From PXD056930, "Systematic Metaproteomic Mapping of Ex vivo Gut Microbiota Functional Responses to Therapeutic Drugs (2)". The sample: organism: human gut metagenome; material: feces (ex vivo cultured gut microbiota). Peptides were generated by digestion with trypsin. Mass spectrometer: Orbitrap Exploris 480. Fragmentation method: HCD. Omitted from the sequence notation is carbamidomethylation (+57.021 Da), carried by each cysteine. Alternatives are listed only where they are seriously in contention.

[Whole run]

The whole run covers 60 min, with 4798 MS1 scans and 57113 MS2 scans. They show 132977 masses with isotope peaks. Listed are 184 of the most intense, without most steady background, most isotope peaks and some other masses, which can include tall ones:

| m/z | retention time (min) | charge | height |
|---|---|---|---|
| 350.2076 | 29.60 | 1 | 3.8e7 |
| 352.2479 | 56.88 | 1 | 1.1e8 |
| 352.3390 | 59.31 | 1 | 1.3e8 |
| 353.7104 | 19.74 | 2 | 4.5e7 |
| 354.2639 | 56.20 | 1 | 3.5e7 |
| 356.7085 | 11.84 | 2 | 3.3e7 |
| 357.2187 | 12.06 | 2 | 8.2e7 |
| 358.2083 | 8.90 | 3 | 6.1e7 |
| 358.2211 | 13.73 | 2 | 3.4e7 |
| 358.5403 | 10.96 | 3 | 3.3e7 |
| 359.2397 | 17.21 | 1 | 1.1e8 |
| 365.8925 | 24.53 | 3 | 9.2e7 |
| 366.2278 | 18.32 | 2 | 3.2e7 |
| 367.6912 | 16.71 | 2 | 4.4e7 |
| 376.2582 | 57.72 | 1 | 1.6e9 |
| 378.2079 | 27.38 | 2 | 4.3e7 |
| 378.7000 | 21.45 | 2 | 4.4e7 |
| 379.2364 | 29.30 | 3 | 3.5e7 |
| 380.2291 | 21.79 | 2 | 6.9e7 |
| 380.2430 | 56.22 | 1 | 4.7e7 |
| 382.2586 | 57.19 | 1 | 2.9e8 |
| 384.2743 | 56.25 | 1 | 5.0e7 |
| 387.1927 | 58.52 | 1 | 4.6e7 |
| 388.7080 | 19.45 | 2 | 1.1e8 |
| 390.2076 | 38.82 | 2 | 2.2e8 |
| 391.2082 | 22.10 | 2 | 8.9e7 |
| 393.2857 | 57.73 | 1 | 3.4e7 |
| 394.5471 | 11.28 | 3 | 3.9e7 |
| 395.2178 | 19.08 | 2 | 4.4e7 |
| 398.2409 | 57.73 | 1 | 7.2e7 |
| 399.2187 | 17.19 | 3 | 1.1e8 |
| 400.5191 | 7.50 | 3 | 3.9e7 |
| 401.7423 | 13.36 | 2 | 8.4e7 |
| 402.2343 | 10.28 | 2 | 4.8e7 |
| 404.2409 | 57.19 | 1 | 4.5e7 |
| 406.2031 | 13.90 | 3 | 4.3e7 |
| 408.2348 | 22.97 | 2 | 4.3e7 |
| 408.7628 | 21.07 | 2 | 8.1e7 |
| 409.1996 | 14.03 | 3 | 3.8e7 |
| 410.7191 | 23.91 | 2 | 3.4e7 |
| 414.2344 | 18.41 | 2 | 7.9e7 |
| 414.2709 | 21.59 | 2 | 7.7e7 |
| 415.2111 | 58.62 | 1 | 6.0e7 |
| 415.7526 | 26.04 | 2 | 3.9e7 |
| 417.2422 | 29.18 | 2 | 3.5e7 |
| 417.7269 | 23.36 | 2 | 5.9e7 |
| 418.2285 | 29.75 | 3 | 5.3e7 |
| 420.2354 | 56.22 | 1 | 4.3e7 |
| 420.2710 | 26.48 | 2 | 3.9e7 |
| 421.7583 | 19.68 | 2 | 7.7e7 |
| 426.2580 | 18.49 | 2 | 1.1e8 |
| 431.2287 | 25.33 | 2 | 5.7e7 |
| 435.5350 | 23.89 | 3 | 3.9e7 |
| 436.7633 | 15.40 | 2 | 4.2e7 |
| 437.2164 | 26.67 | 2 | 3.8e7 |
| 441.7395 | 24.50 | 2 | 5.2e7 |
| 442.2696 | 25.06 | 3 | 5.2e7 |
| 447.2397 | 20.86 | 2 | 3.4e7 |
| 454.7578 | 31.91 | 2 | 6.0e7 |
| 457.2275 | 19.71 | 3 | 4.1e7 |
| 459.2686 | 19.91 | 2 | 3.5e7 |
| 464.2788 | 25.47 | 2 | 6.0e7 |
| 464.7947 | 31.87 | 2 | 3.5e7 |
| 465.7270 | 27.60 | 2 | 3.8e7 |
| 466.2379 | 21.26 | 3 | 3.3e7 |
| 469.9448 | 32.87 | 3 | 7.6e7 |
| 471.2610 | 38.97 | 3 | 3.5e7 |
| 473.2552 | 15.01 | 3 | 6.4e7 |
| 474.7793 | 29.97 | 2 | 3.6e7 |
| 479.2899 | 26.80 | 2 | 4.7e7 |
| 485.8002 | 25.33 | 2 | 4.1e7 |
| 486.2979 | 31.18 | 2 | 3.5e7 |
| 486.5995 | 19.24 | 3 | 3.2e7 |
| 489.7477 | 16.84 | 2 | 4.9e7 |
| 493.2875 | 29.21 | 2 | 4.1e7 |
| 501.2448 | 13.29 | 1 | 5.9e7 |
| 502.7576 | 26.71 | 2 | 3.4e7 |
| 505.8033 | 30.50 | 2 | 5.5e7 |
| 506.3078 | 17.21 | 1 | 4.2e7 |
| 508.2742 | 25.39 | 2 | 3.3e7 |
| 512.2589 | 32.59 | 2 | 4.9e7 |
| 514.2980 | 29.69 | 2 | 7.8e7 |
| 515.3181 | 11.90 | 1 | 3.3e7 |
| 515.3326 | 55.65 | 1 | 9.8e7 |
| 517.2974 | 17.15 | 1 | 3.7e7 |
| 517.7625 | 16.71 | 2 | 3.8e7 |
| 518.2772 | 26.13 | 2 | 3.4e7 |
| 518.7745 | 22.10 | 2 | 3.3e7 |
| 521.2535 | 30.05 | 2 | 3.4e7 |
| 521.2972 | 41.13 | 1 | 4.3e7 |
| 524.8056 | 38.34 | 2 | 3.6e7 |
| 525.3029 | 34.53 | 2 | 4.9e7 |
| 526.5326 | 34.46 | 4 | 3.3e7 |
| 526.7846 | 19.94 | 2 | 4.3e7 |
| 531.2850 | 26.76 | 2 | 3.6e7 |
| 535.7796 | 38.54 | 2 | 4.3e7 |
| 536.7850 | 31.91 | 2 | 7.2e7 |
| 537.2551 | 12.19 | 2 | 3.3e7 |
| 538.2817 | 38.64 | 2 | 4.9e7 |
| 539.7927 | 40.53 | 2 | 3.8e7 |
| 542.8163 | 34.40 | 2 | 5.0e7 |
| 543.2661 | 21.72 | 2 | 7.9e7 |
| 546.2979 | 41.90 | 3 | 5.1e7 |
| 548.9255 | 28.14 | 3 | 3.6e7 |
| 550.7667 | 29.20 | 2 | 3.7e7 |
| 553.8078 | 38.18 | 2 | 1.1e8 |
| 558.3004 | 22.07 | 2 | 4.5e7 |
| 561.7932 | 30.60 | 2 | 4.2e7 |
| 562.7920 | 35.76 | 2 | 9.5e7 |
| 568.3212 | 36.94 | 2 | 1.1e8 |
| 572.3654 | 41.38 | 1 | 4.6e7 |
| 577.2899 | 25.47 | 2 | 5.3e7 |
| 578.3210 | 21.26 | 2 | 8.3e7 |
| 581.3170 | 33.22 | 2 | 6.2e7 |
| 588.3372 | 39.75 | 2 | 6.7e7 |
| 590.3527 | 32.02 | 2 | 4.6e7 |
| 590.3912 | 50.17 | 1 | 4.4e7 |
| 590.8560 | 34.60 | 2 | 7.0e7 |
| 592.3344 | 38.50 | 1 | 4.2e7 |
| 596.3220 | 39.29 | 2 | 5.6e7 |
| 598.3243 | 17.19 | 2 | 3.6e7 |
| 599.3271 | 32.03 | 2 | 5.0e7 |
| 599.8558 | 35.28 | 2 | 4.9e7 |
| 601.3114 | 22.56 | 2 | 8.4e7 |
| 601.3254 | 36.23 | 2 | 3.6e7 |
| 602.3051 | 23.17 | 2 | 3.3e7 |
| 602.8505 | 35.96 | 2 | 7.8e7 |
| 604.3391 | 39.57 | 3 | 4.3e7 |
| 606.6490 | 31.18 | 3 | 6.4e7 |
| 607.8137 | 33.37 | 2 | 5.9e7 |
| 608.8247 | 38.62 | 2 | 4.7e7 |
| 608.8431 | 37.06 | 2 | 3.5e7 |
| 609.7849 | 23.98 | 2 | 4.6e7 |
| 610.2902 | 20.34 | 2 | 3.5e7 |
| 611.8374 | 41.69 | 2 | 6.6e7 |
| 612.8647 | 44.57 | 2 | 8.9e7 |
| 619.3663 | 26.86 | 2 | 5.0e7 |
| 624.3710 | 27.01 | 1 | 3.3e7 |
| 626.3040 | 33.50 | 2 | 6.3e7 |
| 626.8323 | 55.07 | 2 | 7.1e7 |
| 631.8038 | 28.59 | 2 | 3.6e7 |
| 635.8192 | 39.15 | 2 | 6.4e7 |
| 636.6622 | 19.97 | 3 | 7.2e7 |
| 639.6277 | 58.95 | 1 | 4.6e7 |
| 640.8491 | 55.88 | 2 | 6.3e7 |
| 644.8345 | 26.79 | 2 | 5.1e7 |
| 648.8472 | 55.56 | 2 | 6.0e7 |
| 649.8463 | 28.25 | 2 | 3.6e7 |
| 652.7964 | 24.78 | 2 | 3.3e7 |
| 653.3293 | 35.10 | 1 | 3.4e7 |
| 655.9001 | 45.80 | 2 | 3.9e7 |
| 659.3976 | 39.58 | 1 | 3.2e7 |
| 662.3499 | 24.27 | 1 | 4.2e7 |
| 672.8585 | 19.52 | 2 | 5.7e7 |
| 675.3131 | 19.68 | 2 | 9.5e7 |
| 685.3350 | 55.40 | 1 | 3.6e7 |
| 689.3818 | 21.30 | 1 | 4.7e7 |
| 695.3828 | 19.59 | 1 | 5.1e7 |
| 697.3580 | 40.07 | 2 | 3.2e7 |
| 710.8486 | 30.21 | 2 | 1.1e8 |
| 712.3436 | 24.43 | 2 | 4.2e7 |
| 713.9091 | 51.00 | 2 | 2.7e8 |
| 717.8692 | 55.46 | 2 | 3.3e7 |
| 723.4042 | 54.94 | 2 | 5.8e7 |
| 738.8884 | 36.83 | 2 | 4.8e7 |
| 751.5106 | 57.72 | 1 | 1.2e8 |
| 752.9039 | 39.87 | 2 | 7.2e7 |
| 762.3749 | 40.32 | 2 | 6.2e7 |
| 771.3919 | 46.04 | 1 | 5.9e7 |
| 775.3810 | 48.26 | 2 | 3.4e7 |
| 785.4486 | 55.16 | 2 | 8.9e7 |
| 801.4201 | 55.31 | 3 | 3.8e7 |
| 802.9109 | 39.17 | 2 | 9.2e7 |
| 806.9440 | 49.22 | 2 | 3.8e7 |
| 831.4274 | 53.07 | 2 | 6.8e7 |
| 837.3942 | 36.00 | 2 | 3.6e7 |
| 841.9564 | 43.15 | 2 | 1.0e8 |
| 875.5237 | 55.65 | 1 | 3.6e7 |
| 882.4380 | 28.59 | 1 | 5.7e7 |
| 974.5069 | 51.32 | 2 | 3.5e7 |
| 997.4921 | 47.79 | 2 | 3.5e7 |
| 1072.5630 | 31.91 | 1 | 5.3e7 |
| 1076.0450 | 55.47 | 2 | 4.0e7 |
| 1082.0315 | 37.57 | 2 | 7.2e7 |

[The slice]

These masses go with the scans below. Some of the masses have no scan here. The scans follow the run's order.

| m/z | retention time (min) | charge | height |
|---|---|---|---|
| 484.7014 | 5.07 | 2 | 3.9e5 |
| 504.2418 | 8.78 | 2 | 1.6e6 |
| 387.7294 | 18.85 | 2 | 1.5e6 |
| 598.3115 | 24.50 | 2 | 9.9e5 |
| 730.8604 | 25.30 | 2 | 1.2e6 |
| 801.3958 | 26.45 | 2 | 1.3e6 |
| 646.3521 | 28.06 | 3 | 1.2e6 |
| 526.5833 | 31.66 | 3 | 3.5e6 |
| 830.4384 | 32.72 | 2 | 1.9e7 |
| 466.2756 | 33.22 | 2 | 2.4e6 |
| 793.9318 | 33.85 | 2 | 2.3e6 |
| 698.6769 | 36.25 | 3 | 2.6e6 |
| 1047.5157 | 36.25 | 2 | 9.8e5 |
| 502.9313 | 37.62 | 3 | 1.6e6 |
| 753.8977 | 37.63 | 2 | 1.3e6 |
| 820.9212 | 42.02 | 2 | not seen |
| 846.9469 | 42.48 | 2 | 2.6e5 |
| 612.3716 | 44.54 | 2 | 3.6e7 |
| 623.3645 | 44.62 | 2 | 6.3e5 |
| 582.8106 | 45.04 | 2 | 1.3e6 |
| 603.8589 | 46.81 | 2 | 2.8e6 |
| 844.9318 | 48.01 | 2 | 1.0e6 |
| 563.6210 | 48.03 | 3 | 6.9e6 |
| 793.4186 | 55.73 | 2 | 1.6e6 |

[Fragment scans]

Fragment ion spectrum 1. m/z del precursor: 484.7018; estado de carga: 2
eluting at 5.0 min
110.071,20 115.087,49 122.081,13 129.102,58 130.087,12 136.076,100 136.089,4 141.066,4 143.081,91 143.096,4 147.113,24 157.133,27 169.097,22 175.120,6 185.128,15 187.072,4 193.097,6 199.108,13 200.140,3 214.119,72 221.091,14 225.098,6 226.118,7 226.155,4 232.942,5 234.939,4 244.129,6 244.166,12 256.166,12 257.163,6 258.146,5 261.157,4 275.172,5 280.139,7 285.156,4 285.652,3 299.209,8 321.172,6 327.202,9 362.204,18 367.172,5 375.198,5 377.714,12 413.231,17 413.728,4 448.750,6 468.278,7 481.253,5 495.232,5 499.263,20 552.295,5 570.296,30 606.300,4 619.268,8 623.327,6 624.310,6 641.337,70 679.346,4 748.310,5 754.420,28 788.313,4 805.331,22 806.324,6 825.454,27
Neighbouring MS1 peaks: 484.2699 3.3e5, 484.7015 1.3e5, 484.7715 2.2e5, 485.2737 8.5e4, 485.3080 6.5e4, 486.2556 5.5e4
What it could be:
- YGEDENNK (0.99)
Annotated peaks:
y1-H2O 129.102
y1-NH3 130.087
imm(Y) 136.076
y1 147.113
a2 193.097
b2 221.091
y2-NH3 244.129
y2 261.157
y3 375.198
y5 619.268
y6 748.310
y7 805.331

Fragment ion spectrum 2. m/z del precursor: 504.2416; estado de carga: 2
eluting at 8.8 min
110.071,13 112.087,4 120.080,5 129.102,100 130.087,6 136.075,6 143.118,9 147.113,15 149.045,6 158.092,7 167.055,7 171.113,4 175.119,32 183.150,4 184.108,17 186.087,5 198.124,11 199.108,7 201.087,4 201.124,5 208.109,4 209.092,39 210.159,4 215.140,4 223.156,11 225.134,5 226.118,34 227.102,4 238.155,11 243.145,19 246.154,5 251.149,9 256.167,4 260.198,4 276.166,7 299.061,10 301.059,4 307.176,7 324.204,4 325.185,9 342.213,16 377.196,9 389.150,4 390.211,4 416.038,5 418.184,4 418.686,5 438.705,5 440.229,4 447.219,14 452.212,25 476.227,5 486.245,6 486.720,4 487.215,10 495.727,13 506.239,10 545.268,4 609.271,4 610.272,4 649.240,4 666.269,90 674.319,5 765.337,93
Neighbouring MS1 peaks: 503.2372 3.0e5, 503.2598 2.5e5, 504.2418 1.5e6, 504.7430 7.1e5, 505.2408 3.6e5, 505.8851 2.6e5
What it could be:
- NKVCEMAR (0.99)
Annotated peaks:
imm(R-NH3) 112.087
y1-NH3 158.092
y1 175.119
b2-H2O 225.134
b2-NH3 226.118
b2 243.145
y2 246.154
b3-H2O 324.204
b3-NH3 325.185
b3 342.213
y3 377.196
int VCE 389.150
y7-NH3++ 438.705
y7++ 447.219
precursor-NH3++ 495.727
y4 506.239
y5-NH3 649.240
y5 666.269
y6 765.337

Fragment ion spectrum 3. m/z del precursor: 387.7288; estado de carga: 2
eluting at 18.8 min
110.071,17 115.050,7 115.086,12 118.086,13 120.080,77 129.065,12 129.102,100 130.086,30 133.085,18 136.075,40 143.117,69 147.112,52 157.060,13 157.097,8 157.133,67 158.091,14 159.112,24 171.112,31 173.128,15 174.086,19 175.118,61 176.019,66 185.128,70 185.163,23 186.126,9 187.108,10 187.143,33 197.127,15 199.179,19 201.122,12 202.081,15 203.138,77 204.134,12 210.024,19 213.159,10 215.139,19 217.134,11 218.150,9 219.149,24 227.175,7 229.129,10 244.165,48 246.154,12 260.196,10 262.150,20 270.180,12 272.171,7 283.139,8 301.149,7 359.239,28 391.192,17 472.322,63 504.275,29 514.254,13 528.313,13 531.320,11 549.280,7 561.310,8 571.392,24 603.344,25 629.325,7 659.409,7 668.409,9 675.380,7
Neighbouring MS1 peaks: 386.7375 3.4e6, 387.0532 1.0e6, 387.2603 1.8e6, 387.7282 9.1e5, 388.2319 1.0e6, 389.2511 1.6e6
What it could be: unidentified

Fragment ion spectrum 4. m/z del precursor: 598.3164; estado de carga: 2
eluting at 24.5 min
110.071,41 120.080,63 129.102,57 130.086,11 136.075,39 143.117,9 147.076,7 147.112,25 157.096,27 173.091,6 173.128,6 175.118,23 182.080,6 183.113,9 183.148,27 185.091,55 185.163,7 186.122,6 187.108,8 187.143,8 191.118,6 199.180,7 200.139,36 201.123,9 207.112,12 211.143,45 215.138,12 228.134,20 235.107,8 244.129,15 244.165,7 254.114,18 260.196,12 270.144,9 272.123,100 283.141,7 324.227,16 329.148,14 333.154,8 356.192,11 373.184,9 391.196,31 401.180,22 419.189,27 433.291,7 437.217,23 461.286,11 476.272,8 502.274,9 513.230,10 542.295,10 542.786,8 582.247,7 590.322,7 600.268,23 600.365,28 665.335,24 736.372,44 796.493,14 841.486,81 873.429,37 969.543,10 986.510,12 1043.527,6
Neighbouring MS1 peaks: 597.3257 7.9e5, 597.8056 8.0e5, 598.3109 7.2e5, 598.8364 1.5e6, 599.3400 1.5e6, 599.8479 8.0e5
What it could be: no reliable match

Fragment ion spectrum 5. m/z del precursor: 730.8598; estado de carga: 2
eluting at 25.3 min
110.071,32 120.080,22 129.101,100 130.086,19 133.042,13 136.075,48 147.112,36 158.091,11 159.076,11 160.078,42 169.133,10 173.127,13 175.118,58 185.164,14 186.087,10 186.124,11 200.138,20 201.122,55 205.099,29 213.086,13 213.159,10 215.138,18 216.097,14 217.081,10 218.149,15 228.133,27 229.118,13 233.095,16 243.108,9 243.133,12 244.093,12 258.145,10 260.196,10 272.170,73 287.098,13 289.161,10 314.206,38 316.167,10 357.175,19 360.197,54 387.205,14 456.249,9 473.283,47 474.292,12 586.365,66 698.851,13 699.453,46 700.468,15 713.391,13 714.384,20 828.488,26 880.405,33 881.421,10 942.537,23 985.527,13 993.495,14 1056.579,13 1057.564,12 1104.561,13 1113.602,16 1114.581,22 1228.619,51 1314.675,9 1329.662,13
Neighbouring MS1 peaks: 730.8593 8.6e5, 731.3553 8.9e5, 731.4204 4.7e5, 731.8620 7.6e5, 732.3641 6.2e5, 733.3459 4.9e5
What it could be:
- MTNGDNEIIIANR (0.99)
Annotated peaks:
y1-NH3 158.091
y1 175.118
a2 205.099
b2 233.095
int NGD 287.098
y2 289.161
int NEI 357.175
y3 360.197
y4-NH3 456.249
y4 473.283
y5 586.365
y6 699.453
y7 828.488
y8 942.537
y9 1057.564
y10 1114.581
y11 1228.619
y12 1329.662

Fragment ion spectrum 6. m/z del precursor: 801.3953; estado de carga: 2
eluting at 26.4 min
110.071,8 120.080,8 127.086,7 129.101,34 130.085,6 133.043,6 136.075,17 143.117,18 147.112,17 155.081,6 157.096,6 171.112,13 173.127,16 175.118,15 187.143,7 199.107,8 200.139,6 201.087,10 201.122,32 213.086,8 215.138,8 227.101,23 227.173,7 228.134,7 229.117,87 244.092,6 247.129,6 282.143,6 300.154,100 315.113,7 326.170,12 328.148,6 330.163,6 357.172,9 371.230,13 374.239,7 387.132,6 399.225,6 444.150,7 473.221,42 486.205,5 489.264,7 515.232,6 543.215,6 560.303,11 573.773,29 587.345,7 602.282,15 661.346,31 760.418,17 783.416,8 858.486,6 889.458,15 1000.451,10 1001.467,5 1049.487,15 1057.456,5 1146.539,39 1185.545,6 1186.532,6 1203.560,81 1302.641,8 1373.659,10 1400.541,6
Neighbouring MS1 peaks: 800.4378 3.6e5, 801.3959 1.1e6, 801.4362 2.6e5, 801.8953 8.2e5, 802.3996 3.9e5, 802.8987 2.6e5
What it could be:
- VEAVGPCEVTADNIK (0.99)
Annotated peaks:
int GP-CO 127.086
y1-H2O 129.101
y1-NH3 130.085
imm(C(cam)) 133.043
int AV-CO 143.117
y1 147.112
int GP 155.081
int VG 157.096
int AV 171.112
int NI-CO 200.139
int EA 201.087
a2 201.122
int NI 228.134
b2 229.117
b3-H2O 282.143
b3 300.154
int GPC 315.113
int EVT 330.163
int EAVG 357.172
y3 374.239
int PCE 387.132
b4 399.225
int GPCE 444.150
y4 489.264
y5 560.303
y10++ 573.773
y11++ 602.282
y6 661.346
y7 760.418
y8 889.458
y9 1049.487
y10 1146.539
y11-H2O 1185.545
y11-NH3 1186.532
y11 1203.560
y13 1373.659

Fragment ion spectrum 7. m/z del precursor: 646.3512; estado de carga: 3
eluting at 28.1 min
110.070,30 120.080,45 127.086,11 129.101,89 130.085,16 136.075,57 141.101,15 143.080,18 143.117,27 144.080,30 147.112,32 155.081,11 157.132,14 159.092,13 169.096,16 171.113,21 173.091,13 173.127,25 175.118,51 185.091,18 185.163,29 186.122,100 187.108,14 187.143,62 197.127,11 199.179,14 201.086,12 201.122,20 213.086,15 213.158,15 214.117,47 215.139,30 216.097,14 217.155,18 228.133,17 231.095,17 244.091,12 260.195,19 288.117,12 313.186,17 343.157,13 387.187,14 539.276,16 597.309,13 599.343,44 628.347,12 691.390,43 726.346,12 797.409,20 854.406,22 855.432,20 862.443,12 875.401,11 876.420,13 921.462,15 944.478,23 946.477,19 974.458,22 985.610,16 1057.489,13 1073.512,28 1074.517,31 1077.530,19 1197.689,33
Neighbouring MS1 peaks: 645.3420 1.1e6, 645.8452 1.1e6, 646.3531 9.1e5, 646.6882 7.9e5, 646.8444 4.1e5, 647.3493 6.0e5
What it could be:
- NVVAGDPSPDGQGTLLIKR (0.90)
Annotated peaks:
y1 175.118
a2 186.122
b2 214.117
int VAG 228.133
int AGD 244.091
b3 313.186
int VAGD 343.157
y11++ 599.343
y13++ 691.390
y9 985.610
y11 1197.689

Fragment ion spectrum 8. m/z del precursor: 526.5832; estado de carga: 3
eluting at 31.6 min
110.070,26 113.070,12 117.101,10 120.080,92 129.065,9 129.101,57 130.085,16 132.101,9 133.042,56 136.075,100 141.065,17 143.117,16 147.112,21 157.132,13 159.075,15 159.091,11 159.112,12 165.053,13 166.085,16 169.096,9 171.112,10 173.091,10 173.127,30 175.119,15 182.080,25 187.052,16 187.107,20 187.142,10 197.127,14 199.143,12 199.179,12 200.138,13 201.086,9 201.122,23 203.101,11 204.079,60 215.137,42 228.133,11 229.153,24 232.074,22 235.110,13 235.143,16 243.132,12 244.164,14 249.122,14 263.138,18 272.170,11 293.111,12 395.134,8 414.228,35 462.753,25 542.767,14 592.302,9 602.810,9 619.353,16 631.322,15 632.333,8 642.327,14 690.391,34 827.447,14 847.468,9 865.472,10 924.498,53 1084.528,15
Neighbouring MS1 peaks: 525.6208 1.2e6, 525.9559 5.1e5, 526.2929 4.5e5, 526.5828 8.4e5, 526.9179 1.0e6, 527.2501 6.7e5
What it could be:
- CAYVCPHASIRPF (0.99)
Annotated peaks:
imm(H) 110.070
imm(F) 120.080
a1 133.042
imm(Y) 136.075
int AS-H2O 141.065
int AS 159.075
y1 166.085
int SI-CO 173.127
int SI 201.122
a2 204.079
b2 232.074
y2 263.138
b3 395.134
y7++ 414.228
y8++ 462.753
y9++ 542.767
y10++ 592.302
y5 619.353
y6 690.391
y7 827.447
y8 924.498
y9 1084.528

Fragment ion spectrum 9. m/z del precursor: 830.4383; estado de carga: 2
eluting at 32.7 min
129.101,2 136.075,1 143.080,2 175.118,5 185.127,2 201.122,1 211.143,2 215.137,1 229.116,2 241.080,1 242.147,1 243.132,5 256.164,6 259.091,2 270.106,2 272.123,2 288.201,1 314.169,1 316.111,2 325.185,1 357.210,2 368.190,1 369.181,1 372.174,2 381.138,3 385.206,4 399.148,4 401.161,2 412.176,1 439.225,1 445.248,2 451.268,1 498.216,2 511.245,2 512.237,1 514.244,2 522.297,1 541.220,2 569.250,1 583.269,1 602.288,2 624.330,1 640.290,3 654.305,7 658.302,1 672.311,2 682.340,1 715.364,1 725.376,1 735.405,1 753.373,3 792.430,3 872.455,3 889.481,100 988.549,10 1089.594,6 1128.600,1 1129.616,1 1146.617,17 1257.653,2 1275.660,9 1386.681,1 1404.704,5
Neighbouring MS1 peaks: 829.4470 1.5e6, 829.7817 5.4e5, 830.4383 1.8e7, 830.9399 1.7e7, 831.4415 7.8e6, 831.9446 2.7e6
What it could be:
- AAIEEGTVPGGGVAYIR (0.99)
Annotated peaks:
imm(Y) 136.075
b2 143.080
y1 175.118
int AI 185.127
int TV 201.122
int IE-CO 215.137
int EE-H2O 241.080
int IE 243.132
b3 256.164
int EE 259.091
y2 288.201
int AIE 314.169
int EEG 316.111
a4 357.210
int PGGGV 368.190
int IEE 372.174
b4 385.206
int PGGGVA 439.225
y9++ 445.248
y3 451.268
b5 514.244
y4 522.297
b7-H2O 654.305
b7 672.311
y7 735.405
b8-H2O 753.373
y8 792.430
y9-NH3 872.455
y9 889.481
y10 988.549
y11 1089.594
y12-H2O 1128.600
y12 1146.617
y13-H2O 1257.653
y13 1275.660
y14-H2O 1386.681
y14 1404.704

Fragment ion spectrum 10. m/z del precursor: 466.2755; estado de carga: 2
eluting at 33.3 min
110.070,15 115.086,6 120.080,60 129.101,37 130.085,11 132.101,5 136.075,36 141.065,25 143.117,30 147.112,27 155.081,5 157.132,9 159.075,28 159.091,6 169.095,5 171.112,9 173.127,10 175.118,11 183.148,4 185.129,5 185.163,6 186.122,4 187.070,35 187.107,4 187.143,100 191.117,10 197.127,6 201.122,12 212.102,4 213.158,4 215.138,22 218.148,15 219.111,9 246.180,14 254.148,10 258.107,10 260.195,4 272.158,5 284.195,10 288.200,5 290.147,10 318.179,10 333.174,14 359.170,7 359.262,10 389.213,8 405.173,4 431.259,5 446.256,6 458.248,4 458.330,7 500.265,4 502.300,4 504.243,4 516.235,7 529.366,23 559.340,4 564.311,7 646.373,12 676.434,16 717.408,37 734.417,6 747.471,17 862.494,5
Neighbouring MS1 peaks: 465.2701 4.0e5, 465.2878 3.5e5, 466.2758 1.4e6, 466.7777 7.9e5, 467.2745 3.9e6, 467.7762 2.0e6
What it could be:
- TLASLIDAK (0.99)
Annotated peaks:
y1-H2O 129.101
y1-NH3 130.085
y1 147.112
a2 187.143
b2-H2O 197.127
y2-NH3 201.122
b2 215.138
y2 218.148
int LAS-H2O 254.148
int LAS 272.158
y3 333.174
y4 446.256
y5 559.340
y6 646.373
y7 717.408
Likely also present: ADAFAVIVK [z=2] - b2 187.070, y2 246.180, b3 258.107, y3 359.262, b4 405.173, y4 458.330, y5 529.366, y6 676.434, y7 747.471, y8 862.494

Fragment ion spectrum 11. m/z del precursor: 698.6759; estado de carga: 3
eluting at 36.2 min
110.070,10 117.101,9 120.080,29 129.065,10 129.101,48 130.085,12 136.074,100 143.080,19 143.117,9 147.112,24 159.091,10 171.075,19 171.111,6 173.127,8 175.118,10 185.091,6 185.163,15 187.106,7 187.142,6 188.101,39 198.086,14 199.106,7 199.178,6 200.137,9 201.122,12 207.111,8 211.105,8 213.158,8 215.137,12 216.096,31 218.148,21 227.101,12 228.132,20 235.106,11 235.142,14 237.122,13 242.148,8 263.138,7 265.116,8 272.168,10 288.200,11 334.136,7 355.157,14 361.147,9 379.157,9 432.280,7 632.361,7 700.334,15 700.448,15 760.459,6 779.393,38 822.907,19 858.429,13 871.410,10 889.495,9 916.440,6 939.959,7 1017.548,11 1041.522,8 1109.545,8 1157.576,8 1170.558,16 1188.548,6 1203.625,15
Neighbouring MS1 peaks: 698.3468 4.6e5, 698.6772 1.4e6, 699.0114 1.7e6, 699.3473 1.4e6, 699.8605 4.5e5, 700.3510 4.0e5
What it could be:
- NTYASPEQWQEKAETLAK (0.99)
Annotated peaks:
y1-H2O 129.101
y1-NH3 130.085
imm(Y) 136.074
y1 147.112
imm(W) 159.091
int SP 185.091
int TL-CO 187.142
a2 188.101
b2-H2O 198.086
int PE-CO 199.106
y2-H2O 200.137
y2-NH3 201.122
int YA-CO 207.111
int TL 215.137
b2 216.096
y2 218.148
int PE 227.101
int YA 235.106
int TY-CO 237.122
int TY 265.116
int PEQ 355.157
b3-H2O 361.147
b3 379.157
y4 432.280
y6 632.361
y7 760.459
y13++ 779.393
y14++ 822.907
y15++ 858.429
y8 889.495
y16++ 939.959
y9 1017.548
y10 1203.625

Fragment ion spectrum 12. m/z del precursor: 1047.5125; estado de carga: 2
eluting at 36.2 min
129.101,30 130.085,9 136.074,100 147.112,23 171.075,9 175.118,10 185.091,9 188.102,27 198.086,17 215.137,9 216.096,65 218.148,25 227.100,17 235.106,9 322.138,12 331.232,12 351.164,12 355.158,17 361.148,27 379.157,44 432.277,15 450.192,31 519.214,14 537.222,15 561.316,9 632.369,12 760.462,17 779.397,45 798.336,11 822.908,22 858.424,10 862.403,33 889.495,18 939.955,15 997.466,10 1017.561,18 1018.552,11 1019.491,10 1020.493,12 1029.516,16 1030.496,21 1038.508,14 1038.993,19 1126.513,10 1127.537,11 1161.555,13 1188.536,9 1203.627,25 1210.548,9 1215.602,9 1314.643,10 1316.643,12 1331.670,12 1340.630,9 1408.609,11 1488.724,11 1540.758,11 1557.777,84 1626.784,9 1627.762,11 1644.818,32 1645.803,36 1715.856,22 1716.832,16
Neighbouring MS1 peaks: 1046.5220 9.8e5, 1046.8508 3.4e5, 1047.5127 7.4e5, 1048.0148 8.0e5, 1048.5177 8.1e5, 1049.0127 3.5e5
The same neutral mass as scan 11, at another charge and at about the same time. Shared peaks include that scan's y7, y8, y9, y10, y13++, y14++, y15++ and y16++.
What it could be:
- NTYASPEQWQEKAETLAK (0.99)
Annotated peaks:
y1-H2O 129.101
y1-NH3 130.085
imm(Y) 136.074
y1 147.112
int SP 185.091
a2 188.102
b2-H2O 198.086
int TL 215.137
b2 216.096
y2 218.148
int PE 227.100
int YA 235.106
int YAS 322.138
y3 331.232
a3 351.164
int PEQ 355.158
b3-H2O 361.148
b3 379.157
y4 432.277
b4 450.192
b5-H2O 519.214
b5 537.222
y5 561.316
y6 632.369
y7 760.462
y13++ 779.397
int PEQWQE 798.336
y14++ 822.908
y15++ 858.424
y8 889.495
y16++ 939.955
y9 1017.561
precursor-H2O++ 1038.508
precursor-NH3++ 1038.993
y10 1203.627
y11-NH3 1314.643
y11 1331.670
y13-NH3 1540.758
y13 1557.777
y14-H2O 1626.784
y14-NH3 1627.762
y14 1644.818
y15 1715.856

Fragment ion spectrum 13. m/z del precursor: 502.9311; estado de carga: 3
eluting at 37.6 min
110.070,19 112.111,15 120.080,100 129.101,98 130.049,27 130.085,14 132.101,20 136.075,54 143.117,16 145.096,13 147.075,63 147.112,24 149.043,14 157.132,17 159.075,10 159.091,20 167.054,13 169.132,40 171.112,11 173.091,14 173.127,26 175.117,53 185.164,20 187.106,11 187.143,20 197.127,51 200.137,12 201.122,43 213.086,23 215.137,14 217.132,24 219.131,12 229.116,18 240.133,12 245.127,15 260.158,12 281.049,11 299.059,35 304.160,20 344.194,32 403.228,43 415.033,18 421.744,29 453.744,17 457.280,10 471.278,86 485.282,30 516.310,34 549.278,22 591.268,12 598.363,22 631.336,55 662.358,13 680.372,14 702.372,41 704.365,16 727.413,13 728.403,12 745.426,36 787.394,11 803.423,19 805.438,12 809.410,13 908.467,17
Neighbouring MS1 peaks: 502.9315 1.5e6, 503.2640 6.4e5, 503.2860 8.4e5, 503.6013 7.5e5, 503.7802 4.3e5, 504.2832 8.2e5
What it could be:
- AKFDELTADLVER (0.99)
Annotated peaks:
imm(F) 120.080
y1 175.117
b2 200.137
y2 304.160
y3 403.228
y4 516.310
b5 591.268
y5 631.336
y6 702.372
b6 704.365
b7-H2O 787.394
y7 803.423

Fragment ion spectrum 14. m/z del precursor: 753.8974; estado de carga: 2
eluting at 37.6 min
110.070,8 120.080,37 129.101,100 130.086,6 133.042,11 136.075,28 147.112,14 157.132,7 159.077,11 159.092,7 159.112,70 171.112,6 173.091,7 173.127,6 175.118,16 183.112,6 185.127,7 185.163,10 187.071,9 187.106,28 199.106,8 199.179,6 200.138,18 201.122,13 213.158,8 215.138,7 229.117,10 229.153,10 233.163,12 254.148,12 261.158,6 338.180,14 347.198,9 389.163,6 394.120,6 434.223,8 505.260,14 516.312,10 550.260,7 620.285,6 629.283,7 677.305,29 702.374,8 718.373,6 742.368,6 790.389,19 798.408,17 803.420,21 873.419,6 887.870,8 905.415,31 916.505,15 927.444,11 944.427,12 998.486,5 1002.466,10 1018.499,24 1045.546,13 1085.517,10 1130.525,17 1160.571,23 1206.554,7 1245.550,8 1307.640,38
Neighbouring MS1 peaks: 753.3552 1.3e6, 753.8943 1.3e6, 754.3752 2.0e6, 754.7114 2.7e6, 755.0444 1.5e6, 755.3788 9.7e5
Same neutral mass as scan 13, in a different charge state and at about the same time. Recurring here: scan 13's b2, y1, y4, y6 and y7.
What it could be:
- AKFDELTADLVER (0.99)
Annotated peaks:
imm(F) 120.080
y1 175.118
b2-NH3 183.112
b2 200.138
y4 516.312
y6 702.374
y12++ 718.373
y7 803.420
y8 916.505
y9 1045.546
y10 1160.571
y11 1307.640

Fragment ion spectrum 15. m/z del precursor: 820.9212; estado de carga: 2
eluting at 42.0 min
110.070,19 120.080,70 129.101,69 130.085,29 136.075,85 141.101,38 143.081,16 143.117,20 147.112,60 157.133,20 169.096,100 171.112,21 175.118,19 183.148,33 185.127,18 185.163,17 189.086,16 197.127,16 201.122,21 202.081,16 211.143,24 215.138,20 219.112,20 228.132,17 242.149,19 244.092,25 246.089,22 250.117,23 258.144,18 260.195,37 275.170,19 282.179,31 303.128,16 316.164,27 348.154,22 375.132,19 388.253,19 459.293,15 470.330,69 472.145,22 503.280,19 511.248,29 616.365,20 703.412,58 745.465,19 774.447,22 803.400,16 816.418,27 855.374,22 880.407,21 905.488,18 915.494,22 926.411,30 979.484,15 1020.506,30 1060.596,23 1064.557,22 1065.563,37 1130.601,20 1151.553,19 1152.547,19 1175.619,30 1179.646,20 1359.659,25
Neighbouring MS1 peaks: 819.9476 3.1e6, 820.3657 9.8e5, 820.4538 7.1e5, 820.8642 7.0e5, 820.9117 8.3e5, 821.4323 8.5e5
What it could be:
- TSNYDTDVFQPILK (0.45)
- TSNYDTDVFQPIIK (0.45)
The sequence fits with Ile and with Leu.
Annotated peaks (first sequence):
imm(F) 120.080
y1-H2O 129.101
y1-NH3 130.085
imm(Y) 136.075
y1 147.112
b2 189.086
y2 260.195
b3 303.128
y4 470.330
y9 1060.596
y10 1175.619

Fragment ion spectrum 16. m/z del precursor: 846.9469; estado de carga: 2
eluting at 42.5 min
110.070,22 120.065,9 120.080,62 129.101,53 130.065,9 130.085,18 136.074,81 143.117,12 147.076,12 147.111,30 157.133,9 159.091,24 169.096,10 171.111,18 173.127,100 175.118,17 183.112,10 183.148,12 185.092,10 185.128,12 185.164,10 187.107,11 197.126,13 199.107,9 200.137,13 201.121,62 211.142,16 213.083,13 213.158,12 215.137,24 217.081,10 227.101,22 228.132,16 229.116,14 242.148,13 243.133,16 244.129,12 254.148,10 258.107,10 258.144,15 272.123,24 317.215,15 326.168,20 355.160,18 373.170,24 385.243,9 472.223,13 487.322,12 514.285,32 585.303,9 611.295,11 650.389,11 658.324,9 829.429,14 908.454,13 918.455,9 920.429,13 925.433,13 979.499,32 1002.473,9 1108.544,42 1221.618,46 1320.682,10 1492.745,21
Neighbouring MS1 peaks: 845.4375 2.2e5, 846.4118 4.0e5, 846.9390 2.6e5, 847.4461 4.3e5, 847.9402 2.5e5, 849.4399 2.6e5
What it could be:
- TVGDVLEAEEYGIAVK (0.90)
Annotated peaks:
y1-H2O 129.101
y1-NH3 130.085
imm(Y) 136.074
int GI-CO 143.117
y1 147.111
int IA-CO 157.133
int GI 171.111
a2 173.127
b2-H2O 183.112
int IA 185.128
int VL-CO 185.164
b2 201.121
int VL 213.158
int LE-CO 215.137
int GIA 242.148
int LE 243.133
b3 258.144
int VGD 272.123
y3 317.215
b4-H2O 355.160
b4 373.170
y5 487.322
y6 650.389
y8 908.454
y9 979.499
y10 1108.544
y11 1221.618
y12 1320.682
y14 1492.745

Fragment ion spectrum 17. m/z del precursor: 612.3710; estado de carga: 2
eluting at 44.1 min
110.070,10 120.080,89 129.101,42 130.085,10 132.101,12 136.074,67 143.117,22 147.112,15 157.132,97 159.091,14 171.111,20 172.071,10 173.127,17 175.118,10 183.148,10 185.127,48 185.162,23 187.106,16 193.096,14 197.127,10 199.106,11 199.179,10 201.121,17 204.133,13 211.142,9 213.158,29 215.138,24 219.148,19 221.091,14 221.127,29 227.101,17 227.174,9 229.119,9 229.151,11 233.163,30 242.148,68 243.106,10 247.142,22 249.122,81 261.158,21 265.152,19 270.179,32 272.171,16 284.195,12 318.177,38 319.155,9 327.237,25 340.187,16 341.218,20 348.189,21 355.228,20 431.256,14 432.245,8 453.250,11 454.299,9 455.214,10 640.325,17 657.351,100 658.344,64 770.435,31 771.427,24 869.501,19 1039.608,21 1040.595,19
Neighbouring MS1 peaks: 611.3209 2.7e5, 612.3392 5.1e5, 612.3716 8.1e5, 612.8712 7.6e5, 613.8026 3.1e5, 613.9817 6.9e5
What it could be:
- AIGLVIPELNGK (0.99)
Annotated peaks:
y1-H2O 129.101
y1-NH3 130.085
y1 147.112
a2 157.132
b2 185.127
y2-NH3 187.106
y2 204.133
b3 242.148
int GLV 270.179
int IGL 284.195
y3 318.177
a4 327.237
int IPE 340.187
b4 355.228
y4 431.256
b5 454.299
y6-NH3 640.325
y6 657.351
y7 770.435
y8 869.501
y10 1039.608

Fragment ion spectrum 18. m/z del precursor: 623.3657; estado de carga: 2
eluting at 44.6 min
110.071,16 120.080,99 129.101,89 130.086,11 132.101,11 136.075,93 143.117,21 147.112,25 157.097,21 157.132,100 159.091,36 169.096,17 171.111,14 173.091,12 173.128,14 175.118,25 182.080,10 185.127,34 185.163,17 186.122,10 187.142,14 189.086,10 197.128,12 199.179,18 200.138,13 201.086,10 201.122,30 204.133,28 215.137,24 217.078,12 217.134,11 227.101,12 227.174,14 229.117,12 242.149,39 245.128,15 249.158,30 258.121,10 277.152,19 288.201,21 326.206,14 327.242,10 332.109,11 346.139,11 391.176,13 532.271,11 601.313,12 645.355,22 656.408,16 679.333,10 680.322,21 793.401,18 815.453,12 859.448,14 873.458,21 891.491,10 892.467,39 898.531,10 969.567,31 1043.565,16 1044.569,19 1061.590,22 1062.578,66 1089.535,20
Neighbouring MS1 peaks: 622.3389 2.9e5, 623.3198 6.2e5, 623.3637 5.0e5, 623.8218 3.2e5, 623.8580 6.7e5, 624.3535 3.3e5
Relative to scan 17, this peptide measures about 21.99 Da heavier. Recurring here: scan 17's b2, b3, y1 and y2. Shifted by that mass: that scan's y6 to 679.333, y8 to 891.491, y10 to 1061.590.
What it could be:
- AIGLVIPELNGK and a sodium ion in place of a proton (+21.982 Da), position not fixed by the fragments (0.90)
Annotated peaks:
y1-H2O 129.101
y1-NH3 130.086
y1 147.112
a2 157.132
b2 185.127
y2-H2O 186.122
y2 204.133
b3 242.149
y6 679.333
b8 815.453
y8 891.491
y10-NH3 1044.569
y10 1061.590

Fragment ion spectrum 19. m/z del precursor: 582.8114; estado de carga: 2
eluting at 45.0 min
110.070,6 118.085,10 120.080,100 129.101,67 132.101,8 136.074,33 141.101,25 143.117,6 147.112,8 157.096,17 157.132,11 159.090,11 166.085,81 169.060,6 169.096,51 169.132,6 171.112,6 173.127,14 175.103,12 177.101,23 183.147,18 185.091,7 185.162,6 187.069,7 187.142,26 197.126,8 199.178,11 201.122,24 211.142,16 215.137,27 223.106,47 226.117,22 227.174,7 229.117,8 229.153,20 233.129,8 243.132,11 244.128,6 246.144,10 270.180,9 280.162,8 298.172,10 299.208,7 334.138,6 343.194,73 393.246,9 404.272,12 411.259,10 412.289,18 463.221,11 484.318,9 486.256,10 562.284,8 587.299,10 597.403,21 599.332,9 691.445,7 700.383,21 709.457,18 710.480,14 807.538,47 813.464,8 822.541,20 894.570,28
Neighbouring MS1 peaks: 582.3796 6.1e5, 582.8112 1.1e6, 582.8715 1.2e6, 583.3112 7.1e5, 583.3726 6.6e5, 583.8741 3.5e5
What it could be:
- TLKEDILEGF (0.99)
Annotated peaks:
imm(F) 120.080
y1 166.085
a2 187.142
b2-H2O 197.126
b2 215.137
y2 223.106
y3-H2O 334.138
b5 587.299
b6 700.383
b7 813.464

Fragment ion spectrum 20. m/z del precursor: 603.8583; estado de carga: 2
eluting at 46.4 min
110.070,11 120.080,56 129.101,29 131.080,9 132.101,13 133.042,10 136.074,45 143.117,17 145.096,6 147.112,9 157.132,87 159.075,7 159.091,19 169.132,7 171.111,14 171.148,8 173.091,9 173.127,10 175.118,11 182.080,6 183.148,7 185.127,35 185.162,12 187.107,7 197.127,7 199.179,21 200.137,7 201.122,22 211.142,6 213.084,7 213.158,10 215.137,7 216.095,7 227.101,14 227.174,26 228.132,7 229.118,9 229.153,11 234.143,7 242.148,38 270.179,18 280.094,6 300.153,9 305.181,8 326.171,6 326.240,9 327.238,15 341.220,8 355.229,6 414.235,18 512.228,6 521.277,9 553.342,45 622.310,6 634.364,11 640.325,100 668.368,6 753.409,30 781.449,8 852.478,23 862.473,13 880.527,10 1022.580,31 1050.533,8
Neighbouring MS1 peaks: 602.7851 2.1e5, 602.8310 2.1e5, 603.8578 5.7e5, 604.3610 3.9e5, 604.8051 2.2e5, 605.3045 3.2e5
Against scan 17, the neutral mass is about 17.03 Da lighter. Recurring here: scan 17's b2, b3, b4 and y1. Shifted by that mass: that scan's y4 to 414.235, y6 to 640.325, y7 to 753.409, y8 to 852.478, y10 to 1022.580.
What it could be:
- AIGLVIPELN[-17.0265]GK (0.65)
Annotated peaks:
y1-H2O 129.101
y1 147.112
a2 157.132
b2 185.127
y2-NH3 187.107
b3 242.148
int GLV 270.179
int LVI 326.240
a4 327.238
b4 355.229
y4 414.235
y6-H2O 622.310
y6 640.325
y7 753.409
y8 852.478
y10 1022.580

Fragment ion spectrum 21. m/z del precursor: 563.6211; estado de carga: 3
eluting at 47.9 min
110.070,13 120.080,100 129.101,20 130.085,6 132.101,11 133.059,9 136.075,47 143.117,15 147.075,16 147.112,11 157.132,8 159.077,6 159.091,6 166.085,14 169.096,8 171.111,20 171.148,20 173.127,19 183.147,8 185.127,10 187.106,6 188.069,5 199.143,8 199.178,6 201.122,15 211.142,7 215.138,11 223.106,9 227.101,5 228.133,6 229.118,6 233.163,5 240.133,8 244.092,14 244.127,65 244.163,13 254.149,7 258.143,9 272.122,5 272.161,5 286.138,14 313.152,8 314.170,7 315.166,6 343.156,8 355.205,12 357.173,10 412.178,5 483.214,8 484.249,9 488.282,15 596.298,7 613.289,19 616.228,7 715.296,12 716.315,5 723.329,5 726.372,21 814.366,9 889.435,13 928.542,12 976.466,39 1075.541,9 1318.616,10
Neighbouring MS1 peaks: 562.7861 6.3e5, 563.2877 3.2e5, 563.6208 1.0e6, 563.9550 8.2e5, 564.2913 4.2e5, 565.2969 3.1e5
What it could be:
- IGTVGDAVSYIEEHAK (0.99)
Annotated peaks:
imm(H) 110.070
y1-H2O 129.101
y1-NH3 130.085
imm(Y) 136.075
a2 143.117
y1 147.112
b2 171.111
y2-NH3 201.122
int GTV-H2O 240.133
int GDA 244.092
a3 244.163
b3-H2O 254.149
int GTV 258.143
int VGD 272.122
b3 272.161
int DAV 286.138
int GTVG 315.166
int VGDA 343.156
y3 355.205
y4 484.249
b7-H2O 596.298
y5 613.289
y6 726.372
y7 889.435
y8 976.466
y9 1075.541
y12 1318.616

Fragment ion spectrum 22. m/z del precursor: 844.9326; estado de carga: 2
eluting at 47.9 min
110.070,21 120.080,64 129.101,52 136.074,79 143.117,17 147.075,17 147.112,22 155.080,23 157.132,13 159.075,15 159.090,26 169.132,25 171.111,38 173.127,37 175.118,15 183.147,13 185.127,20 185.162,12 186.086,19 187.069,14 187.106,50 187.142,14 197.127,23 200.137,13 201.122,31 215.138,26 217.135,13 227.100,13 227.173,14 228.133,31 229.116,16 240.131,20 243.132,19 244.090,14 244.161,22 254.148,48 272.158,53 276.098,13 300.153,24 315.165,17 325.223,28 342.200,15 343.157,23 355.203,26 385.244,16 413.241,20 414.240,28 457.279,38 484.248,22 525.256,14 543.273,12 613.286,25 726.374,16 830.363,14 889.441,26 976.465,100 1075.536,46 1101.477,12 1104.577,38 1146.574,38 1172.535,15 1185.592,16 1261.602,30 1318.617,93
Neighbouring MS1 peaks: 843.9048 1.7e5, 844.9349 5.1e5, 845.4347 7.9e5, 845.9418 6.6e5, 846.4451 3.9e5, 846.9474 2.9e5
The same neutral mass as scan 21, in a different charge state and at about the same time. Recurring here: that scan's y3, y4, y5, y6, y7, y8, y9 and y12.
What it could be:
- IGTVGDAVSYIEEHAK (0.99)
Annotated peaks:
imm(H) 110.070
y1-H2O 129.101
imm(Y) 136.074
a2 143.117
y1 147.112
int GT 159.075
b2 171.111
int DA 187.069
int VS 187.106
y2-H2O 200.137
y2-NH3 201.122
int IE-CO 215.138
int IE 243.132
int GDA 244.090
a3 244.161
b3-H2O 254.148
b3 272.158
int GTVG 315.165
int VGDA 343.157
y3 355.203
y4 484.248
b6-H2O 525.256
b6 543.273
y5 613.286
y6 726.374
y7 889.441
y8 976.465
y9 1075.536
y10 1146.574
y11 1261.602
y12 1318.617

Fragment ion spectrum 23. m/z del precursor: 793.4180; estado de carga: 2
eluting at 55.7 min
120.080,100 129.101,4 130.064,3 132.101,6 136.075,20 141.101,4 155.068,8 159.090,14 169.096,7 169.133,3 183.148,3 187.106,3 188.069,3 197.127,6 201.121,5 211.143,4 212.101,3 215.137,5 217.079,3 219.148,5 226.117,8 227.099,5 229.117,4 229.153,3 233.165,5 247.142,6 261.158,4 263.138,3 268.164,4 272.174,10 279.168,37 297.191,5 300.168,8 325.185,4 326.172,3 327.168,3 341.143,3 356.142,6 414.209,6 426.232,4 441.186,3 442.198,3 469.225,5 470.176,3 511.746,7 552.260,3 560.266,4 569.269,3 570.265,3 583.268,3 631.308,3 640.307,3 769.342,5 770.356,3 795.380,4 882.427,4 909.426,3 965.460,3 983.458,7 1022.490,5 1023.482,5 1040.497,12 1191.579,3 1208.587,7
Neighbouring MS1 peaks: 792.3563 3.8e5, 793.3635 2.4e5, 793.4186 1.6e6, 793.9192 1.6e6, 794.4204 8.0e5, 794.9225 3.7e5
What it could be:
- WLDPQELTGPAVFL (0.99)
Annotated peaks:
imm(F) 120.080
y1 132.101
int PA-CO 141.101
imm(W) 159.090
int PA 169.096
int LT-H2O 197.127
int LD-CO 201.121
int LT 215.137
int VF-CO 219.148
int PQ 226.117
int LD 229.117
int VF 247.142
y2-H2O 261.158
int PAV 268.164
a2 272.174
y2 279.168
b2 300.168
int GPAV 325.185
int DPQ 341.143
b5 640.307
b6 769.342
b7 882.427
b8-H2O 965.460
b9-H2O 1022.490
b9 1040.497
b11 1208.587

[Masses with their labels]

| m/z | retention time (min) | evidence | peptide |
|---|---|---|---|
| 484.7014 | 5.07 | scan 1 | YGEDENNK |
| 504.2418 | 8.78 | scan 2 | NKVCEMAR |
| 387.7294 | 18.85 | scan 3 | unknown |
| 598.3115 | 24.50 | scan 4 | unknown |
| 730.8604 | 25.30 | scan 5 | MTNGDNEIIIANR |
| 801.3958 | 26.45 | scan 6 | VEAVGPCEVTADNIK |
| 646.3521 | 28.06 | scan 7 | NVVAGDPSPDGQGTLLIKR |
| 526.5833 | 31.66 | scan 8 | CAYVCPHASIRPF |
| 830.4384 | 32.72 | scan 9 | AAIEEGTVPGGGVAYIR |
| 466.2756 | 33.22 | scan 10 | TLASLIDAK |
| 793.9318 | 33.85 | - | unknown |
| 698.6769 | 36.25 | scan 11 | NTYASPEQWQEKAETLAK |
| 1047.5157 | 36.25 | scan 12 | NTYASPEQWQEKAETLAK |
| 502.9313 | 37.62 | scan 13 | AKFDELTADLVER |
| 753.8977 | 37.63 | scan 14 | AKFDELTADLVER |
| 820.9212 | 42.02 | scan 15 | TSNYDTDVFQPILK (I or L uncertain) |
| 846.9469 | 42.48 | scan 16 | TVGDVLEAEEYGIAVK |
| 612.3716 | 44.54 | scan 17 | AIGLVIPELNGK |
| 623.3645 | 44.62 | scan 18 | AIGLVIPELNGK, carrying a sodium ion in place of a proton (+21.982 Da) at an undetermined site |
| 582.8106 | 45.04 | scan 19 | TLKEDILEGF |
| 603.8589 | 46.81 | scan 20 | AIGLVIPELN[-17.0265]GK (uncertain) |
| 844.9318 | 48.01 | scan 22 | IGTVGDAVSYIEEHAK |
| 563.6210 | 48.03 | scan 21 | IGTVGDAVSYIEEHAK |
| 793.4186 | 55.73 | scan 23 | WLDPQELTGPAVFL |